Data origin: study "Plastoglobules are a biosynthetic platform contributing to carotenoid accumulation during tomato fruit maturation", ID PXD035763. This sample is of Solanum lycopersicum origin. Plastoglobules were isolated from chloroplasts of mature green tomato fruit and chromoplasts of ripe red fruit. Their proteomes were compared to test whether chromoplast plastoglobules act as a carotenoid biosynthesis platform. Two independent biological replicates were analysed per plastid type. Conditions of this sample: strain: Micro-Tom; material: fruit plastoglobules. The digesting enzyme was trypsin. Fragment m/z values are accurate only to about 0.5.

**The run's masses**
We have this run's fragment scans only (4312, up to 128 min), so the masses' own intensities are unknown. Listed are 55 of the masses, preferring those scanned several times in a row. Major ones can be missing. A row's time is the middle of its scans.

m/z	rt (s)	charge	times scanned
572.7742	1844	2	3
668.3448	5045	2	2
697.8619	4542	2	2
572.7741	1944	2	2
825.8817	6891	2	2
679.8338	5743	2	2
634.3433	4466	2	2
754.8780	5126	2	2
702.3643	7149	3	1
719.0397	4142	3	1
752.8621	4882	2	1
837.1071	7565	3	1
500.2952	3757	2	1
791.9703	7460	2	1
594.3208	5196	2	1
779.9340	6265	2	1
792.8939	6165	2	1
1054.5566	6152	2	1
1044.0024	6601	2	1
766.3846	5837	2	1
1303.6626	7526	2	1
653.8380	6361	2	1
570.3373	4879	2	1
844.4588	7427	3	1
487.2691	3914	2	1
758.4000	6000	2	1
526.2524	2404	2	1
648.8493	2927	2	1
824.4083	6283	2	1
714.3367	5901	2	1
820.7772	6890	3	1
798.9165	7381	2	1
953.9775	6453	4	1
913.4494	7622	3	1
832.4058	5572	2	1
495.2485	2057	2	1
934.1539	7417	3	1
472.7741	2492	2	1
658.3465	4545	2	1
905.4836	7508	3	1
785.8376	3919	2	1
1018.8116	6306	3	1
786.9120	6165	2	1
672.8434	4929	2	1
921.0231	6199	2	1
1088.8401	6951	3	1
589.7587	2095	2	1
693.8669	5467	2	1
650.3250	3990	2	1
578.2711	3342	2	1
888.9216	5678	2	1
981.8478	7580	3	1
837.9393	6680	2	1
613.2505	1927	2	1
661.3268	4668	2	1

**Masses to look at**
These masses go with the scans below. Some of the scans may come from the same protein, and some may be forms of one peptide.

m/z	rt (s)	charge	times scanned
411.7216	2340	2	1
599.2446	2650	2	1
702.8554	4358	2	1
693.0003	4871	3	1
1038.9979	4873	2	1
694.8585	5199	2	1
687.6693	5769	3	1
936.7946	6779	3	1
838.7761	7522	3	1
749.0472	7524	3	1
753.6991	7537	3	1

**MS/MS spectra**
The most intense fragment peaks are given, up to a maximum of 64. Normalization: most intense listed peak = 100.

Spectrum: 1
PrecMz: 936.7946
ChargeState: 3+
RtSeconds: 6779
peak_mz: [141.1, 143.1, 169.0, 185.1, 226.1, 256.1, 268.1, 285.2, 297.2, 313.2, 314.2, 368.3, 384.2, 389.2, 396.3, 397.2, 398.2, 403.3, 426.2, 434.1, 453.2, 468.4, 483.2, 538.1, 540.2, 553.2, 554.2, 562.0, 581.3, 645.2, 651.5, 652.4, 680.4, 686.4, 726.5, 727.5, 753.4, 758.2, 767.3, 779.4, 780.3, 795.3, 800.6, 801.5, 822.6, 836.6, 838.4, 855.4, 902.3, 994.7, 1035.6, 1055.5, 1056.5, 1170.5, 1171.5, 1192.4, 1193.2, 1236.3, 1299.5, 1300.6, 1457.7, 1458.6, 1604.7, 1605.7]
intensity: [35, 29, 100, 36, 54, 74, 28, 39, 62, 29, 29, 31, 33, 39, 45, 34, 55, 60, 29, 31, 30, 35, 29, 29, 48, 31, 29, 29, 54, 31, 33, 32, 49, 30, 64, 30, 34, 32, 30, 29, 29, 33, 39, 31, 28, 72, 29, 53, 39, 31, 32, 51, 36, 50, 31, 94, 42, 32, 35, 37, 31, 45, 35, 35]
Proposed sequence: GLPASPGAAVGQVVFSAEDAEEWHAQGK
Confidence: almost certain
Source protein: Pyruvate, phosphate dikinase, chloroplastic (LOC101267346, A0A3Q7EHY3)
Marked peaks:
m/z 143.1: a2
m/z 268.1: b3
m/z 314.2: y3-H2O
m/z 403.3: y4
m/z 426.2: b5
m/z 540.2: y5
m/z 651.5: b8
m/z 726.5: y6
m/z 727.5: y6 13C
m/z 795.3: y23^3+
m/z 838.4: y7-NH3
m/z 855.4: y7
m/z 902.3: y16^2+
m/z 994.7: y18^2+
m/z 1055.5: y9
m/z 1056.5: y9 13C
m/z 1170.5: y10
m/z 1171.5: y10 13C
m/z 1192.4: y23^2+
m/z 1299.5: y11
m/z 1457.7: y13
m/z 1604.7: y14
m/z 1605.7: y14 13C

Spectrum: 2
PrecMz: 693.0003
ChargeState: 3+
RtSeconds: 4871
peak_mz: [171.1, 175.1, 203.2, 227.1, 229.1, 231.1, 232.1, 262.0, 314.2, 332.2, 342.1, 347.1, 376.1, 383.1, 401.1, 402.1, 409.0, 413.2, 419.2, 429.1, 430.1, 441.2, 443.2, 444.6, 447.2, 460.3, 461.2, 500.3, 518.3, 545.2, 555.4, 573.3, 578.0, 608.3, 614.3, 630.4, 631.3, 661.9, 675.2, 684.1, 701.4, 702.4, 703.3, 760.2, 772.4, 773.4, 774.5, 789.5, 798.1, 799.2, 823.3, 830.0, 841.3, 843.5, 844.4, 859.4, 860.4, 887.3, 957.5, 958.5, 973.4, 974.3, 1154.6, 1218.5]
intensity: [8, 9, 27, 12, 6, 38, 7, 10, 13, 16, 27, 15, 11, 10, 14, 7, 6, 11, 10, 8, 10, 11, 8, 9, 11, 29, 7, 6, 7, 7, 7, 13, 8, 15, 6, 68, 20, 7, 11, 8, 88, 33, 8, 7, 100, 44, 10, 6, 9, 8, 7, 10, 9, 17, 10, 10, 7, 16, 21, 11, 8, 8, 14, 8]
Proposed sequence: TETSPEDVGGM[Oxidation]NAAAGILTAR
Confidence: almost certain
Source protein: Pyruvate, phosphate dikinase, chloroplastic (LOC101267346, A0A3Q7EHY3)
Marked peaks:
m/z 175.1: y1
m/z 203.2: a2
m/z 229.1: y2-NH3
m/z 231.1: b2
m/z 332.2: b3
m/z 347.1: y3
m/z 401.1: b4-H2O
m/z 419.2: b4
m/z 443.2: y4-NH3
m/z 460.3: y4
m/z 461.2: y4 13C
m/z 555.4: y5-H2O
m/z 573.3: y5
m/z 630.4: y6
m/z 631.3: y6 13C
m/z 701.4: y7
m/z 702.4: y7 13C
m/z 760.2: b7
m/z 772.4: y8
m/z 773.4: y8 13C
m/z 830.0: y17^2+
m/z 841.3: b8-H2O
m/z 843.5: y9
m/z 844.4: y9 13C
m/z 859.4: b8
m/z 860.4: b8 13C
m/z 957.5: y10
m/z 958.5: y10 13C
m/z 973.4: b10
m/z 1218.5: y13

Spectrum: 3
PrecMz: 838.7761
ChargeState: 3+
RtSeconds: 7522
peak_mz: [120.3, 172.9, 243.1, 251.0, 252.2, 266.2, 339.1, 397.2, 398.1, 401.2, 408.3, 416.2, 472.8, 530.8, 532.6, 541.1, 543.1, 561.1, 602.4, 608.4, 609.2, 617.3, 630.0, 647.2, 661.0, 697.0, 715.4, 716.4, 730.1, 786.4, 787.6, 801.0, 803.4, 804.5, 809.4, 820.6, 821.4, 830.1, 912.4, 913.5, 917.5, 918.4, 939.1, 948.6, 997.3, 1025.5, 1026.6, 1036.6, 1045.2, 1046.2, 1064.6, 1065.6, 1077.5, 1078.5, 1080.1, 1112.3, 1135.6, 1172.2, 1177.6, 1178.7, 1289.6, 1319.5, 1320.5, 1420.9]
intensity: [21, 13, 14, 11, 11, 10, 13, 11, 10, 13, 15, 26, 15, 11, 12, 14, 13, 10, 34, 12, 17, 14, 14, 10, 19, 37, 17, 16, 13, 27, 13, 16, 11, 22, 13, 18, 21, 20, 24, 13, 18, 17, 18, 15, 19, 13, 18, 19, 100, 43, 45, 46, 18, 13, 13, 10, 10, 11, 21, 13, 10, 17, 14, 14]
Proposed sequence: QPLSPPAMTGDLEIFMALADKIR
Confidence: almost certain
Source protein: Pyruvate, phosphate dikinase, chloroplastic (LOC101267346, A0A3Q7EHY3)
Marked peaks:
m/z 266.2: y4^2+
m/z 339.1: b3
m/z 408.3: b4-H2O
m/z 416.2: y3
m/z 602.4: y5
m/z 697.0: y19^3+
m/z 715.4: y6
m/z 786.4: y7
m/z 787.6: y7 13C
m/z 912.4: y16^2+
m/z 917.5: y8
m/z 939.1: y17-H2O^2+
m/z 1045.2: y19^2+
m/z 1064.6: y9
m/z 1077.5: b11-H2O
m/z 1078.5: b11-H2O 13C
m/z 1177.6: y10
m/z 1178.7: y10 13C

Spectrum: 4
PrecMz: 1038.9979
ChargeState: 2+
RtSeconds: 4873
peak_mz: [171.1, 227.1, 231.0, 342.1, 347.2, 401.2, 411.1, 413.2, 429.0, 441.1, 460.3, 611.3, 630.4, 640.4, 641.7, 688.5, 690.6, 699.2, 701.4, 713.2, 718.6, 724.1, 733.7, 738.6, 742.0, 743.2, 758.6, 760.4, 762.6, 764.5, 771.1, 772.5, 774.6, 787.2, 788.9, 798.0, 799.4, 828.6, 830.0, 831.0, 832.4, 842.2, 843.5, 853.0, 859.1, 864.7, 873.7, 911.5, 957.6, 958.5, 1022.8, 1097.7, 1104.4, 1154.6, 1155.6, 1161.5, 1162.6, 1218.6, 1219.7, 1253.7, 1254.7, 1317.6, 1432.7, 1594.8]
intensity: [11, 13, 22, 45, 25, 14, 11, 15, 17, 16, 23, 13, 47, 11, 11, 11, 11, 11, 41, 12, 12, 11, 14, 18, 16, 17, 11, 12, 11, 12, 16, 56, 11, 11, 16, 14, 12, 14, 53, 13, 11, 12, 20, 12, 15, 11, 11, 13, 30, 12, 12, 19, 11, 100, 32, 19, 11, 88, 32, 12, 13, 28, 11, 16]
Same neutral mass as scan 2, in a different charge state and at about the same time. The peaks in common include that scan's y4, y6, y7, y8, y9, y10, y13 and y17^2+.
Proposed sequence: TETSPEDVGGM[Oxidation]NAAAGILTAR
Confidence: almost certain
Source protein: Pyruvate, phosphate dikinase, chloroplastic (LOC101267346, A0A3Q7EHY3)
Marked peaks:
m/z 231.0: b2
m/z 347.2: y3
m/z 401.2: b4-H2O
m/z 460.3: y4
m/z 630.4: y6
m/z 701.4: y7
m/z 760.4: b7
m/z 772.5: y8
m/z 830.0: y17^2+
m/z 843.5: y9
m/z 873.7: y18^2+
m/z 957.6: y10
m/z 958.5: y10 13C
m/z 1161.5: y12
m/z 1162.6: y12 13C
m/z 1218.6: y13
m/z 1219.7: y13 13C
m/z 1317.6: y14
m/z 1432.7: y15

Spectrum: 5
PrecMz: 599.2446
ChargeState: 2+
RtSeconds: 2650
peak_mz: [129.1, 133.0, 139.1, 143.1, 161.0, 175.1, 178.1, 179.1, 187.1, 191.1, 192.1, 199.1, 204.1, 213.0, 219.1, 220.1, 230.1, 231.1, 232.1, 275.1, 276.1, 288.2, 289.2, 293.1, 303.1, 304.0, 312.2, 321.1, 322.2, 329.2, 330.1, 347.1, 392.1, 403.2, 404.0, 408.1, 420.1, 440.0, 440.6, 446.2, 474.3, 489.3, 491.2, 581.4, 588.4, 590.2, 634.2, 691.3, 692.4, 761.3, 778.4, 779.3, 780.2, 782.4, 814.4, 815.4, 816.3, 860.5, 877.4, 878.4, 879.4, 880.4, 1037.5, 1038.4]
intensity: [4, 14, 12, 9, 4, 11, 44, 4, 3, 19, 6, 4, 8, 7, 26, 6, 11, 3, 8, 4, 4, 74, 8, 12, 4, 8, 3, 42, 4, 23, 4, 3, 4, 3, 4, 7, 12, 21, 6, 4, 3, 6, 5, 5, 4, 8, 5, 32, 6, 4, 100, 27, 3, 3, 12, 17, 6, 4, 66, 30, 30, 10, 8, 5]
Proposed sequence: C[Carbamidomethyl]C[Carbamidomethyl]VSGC[Carbamidomethyl]ADIR
Confidence: almost certain
Source protein: Pyruvate, phosphate dikinase, chloroplastic (LOC101267346, A0A3Q7EHY3)
Marked peaks:
m/z 133.0: a1
m/z 175.1: y1
m/z 288.2: y2
m/z 293.1: a2
m/z 303.1: b2-H2O
m/z 321.1: b2
m/z 392.1: a3
m/z 420.1: b3
m/z 474.3: y4
m/z 590.2: precursor-H2O^2+
m/z 634.2: y5
m/z 691.3: y6
m/z 692.4: y6 13C
m/z 761.3: y7-NH3
m/z 778.4: y7
m/z 779.3: y7 13C
m/z 860.5: y8-NH3
m/z 877.4: y8
m/z 878.4: y8 13C
m/z 1037.5: y9
m/z 1038.4: y9 13C

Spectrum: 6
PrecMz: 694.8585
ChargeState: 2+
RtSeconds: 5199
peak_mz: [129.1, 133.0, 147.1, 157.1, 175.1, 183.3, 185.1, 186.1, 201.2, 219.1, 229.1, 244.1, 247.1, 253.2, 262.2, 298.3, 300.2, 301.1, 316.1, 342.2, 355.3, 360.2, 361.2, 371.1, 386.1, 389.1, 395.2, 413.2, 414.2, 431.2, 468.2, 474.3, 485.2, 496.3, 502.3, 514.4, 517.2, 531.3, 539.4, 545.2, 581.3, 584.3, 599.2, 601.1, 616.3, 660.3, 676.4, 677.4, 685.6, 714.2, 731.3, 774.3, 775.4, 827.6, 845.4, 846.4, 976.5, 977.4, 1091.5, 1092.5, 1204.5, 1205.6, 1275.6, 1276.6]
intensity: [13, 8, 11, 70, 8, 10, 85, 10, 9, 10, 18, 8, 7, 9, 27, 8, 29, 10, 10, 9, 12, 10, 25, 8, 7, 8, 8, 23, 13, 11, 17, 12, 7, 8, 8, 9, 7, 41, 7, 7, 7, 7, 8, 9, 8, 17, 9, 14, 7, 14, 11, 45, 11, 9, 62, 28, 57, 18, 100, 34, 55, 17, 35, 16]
Proposed sequence: IALDMANEGLVDK
Confidence: almost certain
Source protein: Pyruvate, phosphate dikinase, chloroplastic (LOC101267346, A0A3Q7EHY3)
Marked peaks:
m/z 129.1: y1-H2O
m/z 147.1: y1
m/z 157.1: a2
m/z 185.1: b2
m/z 244.1: y2-H2O
m/z 262.2: y2
m/z 298.3: b3
m/z 361.2: y3
m/z 395.2: b4-H2O
m/z 413.2: b4
m/z 474.3: y4
m/z 531.3: y5
m/z 660.3: y6
m/z 774.3: y7
m/z 775.4: y7 13C
m/z 845.4: y8
m/z 846.4: y8 13C
m/z 976.5: y9
m/z 977.4: y9 13C
m/z 1091.5: y10
m/z 1092.5: y10 13C
m/z 1204.5: y11
m/z 1205.6: y11 13C
m/z 1275.6: y12
m/z 1276.6: y12 13C

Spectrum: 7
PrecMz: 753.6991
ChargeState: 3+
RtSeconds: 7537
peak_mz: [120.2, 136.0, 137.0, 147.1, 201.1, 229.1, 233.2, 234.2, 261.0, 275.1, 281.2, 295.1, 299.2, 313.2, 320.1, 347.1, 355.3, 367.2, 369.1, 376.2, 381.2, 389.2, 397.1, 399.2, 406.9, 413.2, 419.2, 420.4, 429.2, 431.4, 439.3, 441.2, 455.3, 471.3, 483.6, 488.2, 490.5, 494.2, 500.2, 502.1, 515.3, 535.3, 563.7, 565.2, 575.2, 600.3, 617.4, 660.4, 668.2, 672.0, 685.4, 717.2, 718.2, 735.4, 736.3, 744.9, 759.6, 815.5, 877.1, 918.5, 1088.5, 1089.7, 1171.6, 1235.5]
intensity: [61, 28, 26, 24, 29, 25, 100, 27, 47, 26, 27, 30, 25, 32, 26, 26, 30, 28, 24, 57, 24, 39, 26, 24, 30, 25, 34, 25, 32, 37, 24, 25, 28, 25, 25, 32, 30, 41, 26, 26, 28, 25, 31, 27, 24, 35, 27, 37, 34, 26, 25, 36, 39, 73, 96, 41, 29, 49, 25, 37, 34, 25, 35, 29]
Proposed sequence: FLDMFGDVVM[Oxidation]GISHSLFAEK
Confidence: almost certain
Source protein: Pyruvate, phosphate dikinase, chloroplastic (LOC101267346, A0A3Q7EHY3)
Marked peaks:
m/z 120.2: imm(F)
m/z 147.1: y1
m/z 233.2: a2
m/z 261.0: b2
m/z 347.1: y3
m/z 376.2: b3
m/z 494.2: y4
m/z 668.2: y12^2+
m/z 717.2: y13^2+
m/z 877.1: y16^2+
m/z 918.5: y8
m/z 1088.5: y10
m/z 1171.6: b10
m/z 1235.5: y11

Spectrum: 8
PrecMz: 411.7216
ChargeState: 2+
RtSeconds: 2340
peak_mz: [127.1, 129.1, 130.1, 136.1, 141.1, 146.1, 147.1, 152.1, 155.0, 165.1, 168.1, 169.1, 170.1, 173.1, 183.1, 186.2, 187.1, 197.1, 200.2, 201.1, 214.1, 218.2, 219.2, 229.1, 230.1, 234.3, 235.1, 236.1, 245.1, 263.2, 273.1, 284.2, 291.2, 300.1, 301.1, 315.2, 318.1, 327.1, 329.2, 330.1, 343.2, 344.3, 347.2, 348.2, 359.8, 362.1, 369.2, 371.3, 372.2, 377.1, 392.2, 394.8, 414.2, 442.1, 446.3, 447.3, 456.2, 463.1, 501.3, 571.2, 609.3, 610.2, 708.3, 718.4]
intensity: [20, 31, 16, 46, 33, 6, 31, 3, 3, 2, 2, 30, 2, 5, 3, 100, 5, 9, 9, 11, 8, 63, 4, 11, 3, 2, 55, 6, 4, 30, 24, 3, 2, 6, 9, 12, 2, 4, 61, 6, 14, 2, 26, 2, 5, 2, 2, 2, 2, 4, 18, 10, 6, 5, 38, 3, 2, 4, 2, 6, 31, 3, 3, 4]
Proposed sequence: NVYVEAK
Confidence: almost certain
Source protein: Pyruvate, phosphate dikinase, chloroplastic (LOC101267346, A0A3Q7EHY3)
Marked peaks:
m/z 129.1: y1-H2O
m/z 136.1: imm(Y)
m/z 147.1: y1
m/z 186.2: a2
m/z 197.1: b2-NH3
m/z 200.2: y2-H2O
m/z 201.1: y2-NH3
m/z 214.1: b2
m/z 218.2: y2
m/z 329.2: y3-H2O
m/z 347.2: y3
m/z 446.3: y4
m/z 447.3: y4 13C
m/z 609.3: y5
m/z 610.2: y5 13C
m/z 708.3: y6

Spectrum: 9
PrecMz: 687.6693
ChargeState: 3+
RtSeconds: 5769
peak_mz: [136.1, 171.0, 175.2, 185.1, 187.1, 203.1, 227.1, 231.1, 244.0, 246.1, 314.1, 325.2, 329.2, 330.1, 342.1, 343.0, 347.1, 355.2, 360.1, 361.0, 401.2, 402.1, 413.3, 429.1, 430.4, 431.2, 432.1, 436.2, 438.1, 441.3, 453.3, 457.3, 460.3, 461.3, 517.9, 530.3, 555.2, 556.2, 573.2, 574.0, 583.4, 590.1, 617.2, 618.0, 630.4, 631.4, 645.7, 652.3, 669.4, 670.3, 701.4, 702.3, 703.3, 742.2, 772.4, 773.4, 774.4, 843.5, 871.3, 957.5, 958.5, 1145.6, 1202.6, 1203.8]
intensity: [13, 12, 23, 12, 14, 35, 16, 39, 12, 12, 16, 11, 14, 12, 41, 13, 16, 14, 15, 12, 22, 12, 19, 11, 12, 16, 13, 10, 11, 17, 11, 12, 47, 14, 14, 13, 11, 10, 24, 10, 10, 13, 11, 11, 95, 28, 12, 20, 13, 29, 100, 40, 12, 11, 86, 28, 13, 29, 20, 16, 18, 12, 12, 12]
Compared with scan 2, this peptide measures about 15.99 Da lighter. Shared peaks include that scan's y1, y3, y4, y6, y7, y8, y9 and y10. Shifted by that mass: that scan's y13 to 1202.6.
Proposed sequence: TETSPEDVGGMNAAAGILTAR
Confidence: almost certain
Source protein: Pyruvate, phosphate dikinase, chloroplastic (LOC101267346, A0A3Q7EHY3)
Marked peaks:
m/z 175.2: y1
m/z 203.1: a2
m/z 231.1: b2
m/z 246.1: y2
m/z 314.1: b3-H2O
m/z 329.2: y3-H2O
m/z 347.1: y3
m/z 401.2: b4-H2O
m/z 460.3: y4
m/z 461.3: y4 13C
m/z 573.2: y12^2+ or y5
m/z 617.2: a6
m/z 630.4: y6
m/z 631.4: y6 13C
m/z 701.4: y7
m/z 702.3: y7 13C
m/z 742.2: b7-H2O
m/z 772.4: y8
m/z 843.5: y9
m/z 957.5: y10
m/z 1145.6: y12
m/z 1202.6: y13
m/z 1203.8: y13 13C

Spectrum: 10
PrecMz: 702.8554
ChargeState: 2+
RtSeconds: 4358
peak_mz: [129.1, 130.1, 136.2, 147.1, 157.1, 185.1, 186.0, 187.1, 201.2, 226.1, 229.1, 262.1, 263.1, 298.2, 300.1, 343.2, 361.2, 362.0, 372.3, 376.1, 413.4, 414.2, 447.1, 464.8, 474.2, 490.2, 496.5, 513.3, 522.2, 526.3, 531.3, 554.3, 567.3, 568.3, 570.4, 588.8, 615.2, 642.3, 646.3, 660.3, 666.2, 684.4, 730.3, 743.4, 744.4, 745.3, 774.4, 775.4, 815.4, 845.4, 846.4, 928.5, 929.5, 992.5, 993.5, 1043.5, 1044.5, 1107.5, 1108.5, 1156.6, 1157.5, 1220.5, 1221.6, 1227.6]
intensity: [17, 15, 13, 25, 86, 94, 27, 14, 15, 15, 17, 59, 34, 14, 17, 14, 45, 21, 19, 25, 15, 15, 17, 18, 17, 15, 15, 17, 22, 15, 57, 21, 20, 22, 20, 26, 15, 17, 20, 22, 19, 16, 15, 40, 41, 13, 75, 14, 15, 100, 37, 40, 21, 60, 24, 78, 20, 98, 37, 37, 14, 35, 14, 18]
Against scan 6, this peptide measures about 15.99 Da heavier. Shared peaks include scan 6's y1, y2, y3, y4, y5, y6, y7 and y8. Moved by the same mass: scan 6's y9 to 992.5, y10 to 1107.5, y11 to 1220.5.
Proposed sequence: IALDM[Oxidation]ANEGLVDK
Confidence: almost certain
Source protein: Pyruvate, phosphate dikinase, chloroplastic (LOC101267346, A0A3Q7EHY3)
Marked peaks:
m/z 129.1: y1-H2O
m/z 147.1: y1
m/z 157.1: a2
m/z 185.1: b2
m/z 262.1: y2
m/z 298.2: b3
m/z 343.2: y3-H2O
m/z 361.2: y3
m/z 413.4: b4
m/z 474.2: y4
m/z 513.3: y5-H2O
m/z 531.3: y5
m/z 554.3: y10^2+
m/z 642.3: y6-H2O
m/z 646.3: y12^2+
m/z 660.3: y6
m/z 774.4: y7
m/z 775.4: y7 13C
m/z 845.4: y8
m/z 846.4: y8 13C
m/z 992.5: y9
m/z 993.5: y9 13C
m/z 1107.5: y10
m/z 1108.5: y10 13C
m/z 1220.5: y11
m/z 1221.6: y11 13C

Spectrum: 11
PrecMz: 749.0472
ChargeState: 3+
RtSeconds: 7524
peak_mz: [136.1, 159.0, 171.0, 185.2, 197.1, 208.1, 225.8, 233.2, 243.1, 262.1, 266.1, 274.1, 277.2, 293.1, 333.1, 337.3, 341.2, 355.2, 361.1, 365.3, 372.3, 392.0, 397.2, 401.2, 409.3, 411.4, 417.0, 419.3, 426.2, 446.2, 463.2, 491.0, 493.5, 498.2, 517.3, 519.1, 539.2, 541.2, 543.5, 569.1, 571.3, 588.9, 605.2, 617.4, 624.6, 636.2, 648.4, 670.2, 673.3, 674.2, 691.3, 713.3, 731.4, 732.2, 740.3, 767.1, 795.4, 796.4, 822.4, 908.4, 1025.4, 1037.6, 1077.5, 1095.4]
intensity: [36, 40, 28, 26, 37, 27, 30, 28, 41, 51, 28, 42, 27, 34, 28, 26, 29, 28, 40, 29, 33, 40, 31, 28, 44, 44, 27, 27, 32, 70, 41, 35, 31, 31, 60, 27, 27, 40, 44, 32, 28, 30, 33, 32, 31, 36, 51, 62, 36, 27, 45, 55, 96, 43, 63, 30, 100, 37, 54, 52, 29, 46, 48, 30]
Against scan 3, this peptide measures about 269.19 Da lighter. Shifted by that mass: scan 3's y5 to 333.1 (y3 here), y6 to 446.2 (y4 here), y7 to 517.3 (y5 here), y8 to 648.4 (y6 here), y9 to 795.4 (y7 here).
Proposed sequence: QPLSPPAMTGDLEIFMALADK
Confidence: almost certain
Source protein: Pyruvate, phosphate dikinase, chloroplastic (LOC101267346, A0A3Q7EHY3)
Marked peaks:
m/z 208.1: b2-H2O
m/z 262.1: y2
m/z 333.1: y3
m/z 426.2: b4
m/z 446.2: y4
m/z 491.0: b10^2+
m/z 517.3: y5
m/z 539.2: b11-H2O^2+
m/z 605.2: b12^2+
m/z 648.4: y6
m/z 673.3: b7-H2O
m/z 691.3: b7
m/z 795.4: y7
m/z 796.4: y7 13C
m/z 822.4: b8
m/z 908.4: y8
m/z 1037.6: y9
m/z 1095.4: b11

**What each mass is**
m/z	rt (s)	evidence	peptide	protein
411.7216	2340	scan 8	NVYVEAK	Pyruvate, phosphate dikinase, chloroplastic (A0A3Q7EHY3)
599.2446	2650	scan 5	C[Carbamidomethyl]C[Carbamidomethyl]VSGC[Carbamidomethyl]ADIR	Pyruvate, phosphate dikinase, chloroplastic (A0A3Q7EHY3)
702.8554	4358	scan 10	IALDM[Oxidation]ANEGLVDK	Pyruvate, phosphate dikinase, chloroplastic (A0A3Q7EHY3)
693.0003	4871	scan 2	TETSPEDVGGM[Oxidation]NAAAGILTAR	Pyruvate, phosphate dikinase, chloroplastic (A0A3Q7EHY3)
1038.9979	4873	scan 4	TETSPEDVGGM[Oxidation]NAAAGILTAR	Pyruvate, phosphate dikinase, chloroplastic (A0A3Q7EHY3)
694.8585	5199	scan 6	IALDMANEGLVDK	Pyruvate, phosphate dikinase, chloroplastic (A0A3Q7EHY3)
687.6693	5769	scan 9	TETSPEDVGGMNAAAGILTAR	Pyruvate, phosphate dikinase, chloroplastic (A0A3Q7EHY3)
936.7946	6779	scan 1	GLPASPGAAVGQVVFSAEDAEEWHAQGK	Pyruvate, phosphate dikinase, chloroplastic (A0A3Q7EHY3)
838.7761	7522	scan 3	QPLSPPAMTGDLEIFMALADKIR	Pyruvate, phosphate dikinase, chloroplastic (A0A3Q7EHY3)
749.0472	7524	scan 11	QPLSPPAMTGDLEIFMALADK	Pyruvate, phosphate dikinase, chloroplastic (A0A3Q7EHY3)
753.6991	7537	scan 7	FLDMFGDVVM[Oxidation]GISHSLFAEK	Pyruvate, phosphate dikinase, chloroplastic (A0A3Q7EHY3)

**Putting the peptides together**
- Scans 1, 2, 3, 4, 5, 6, 7, 8, 9, 10 and 11: 8 peptides of Pyruvate, phosphate dikinase, chloroplastic (LOC101267346, A0A3Q7EHY3). These scans cover residues 229-248, 278-284, 441-453, 487-514, 521-541, 558-567 and 602-624 of its 965 residues.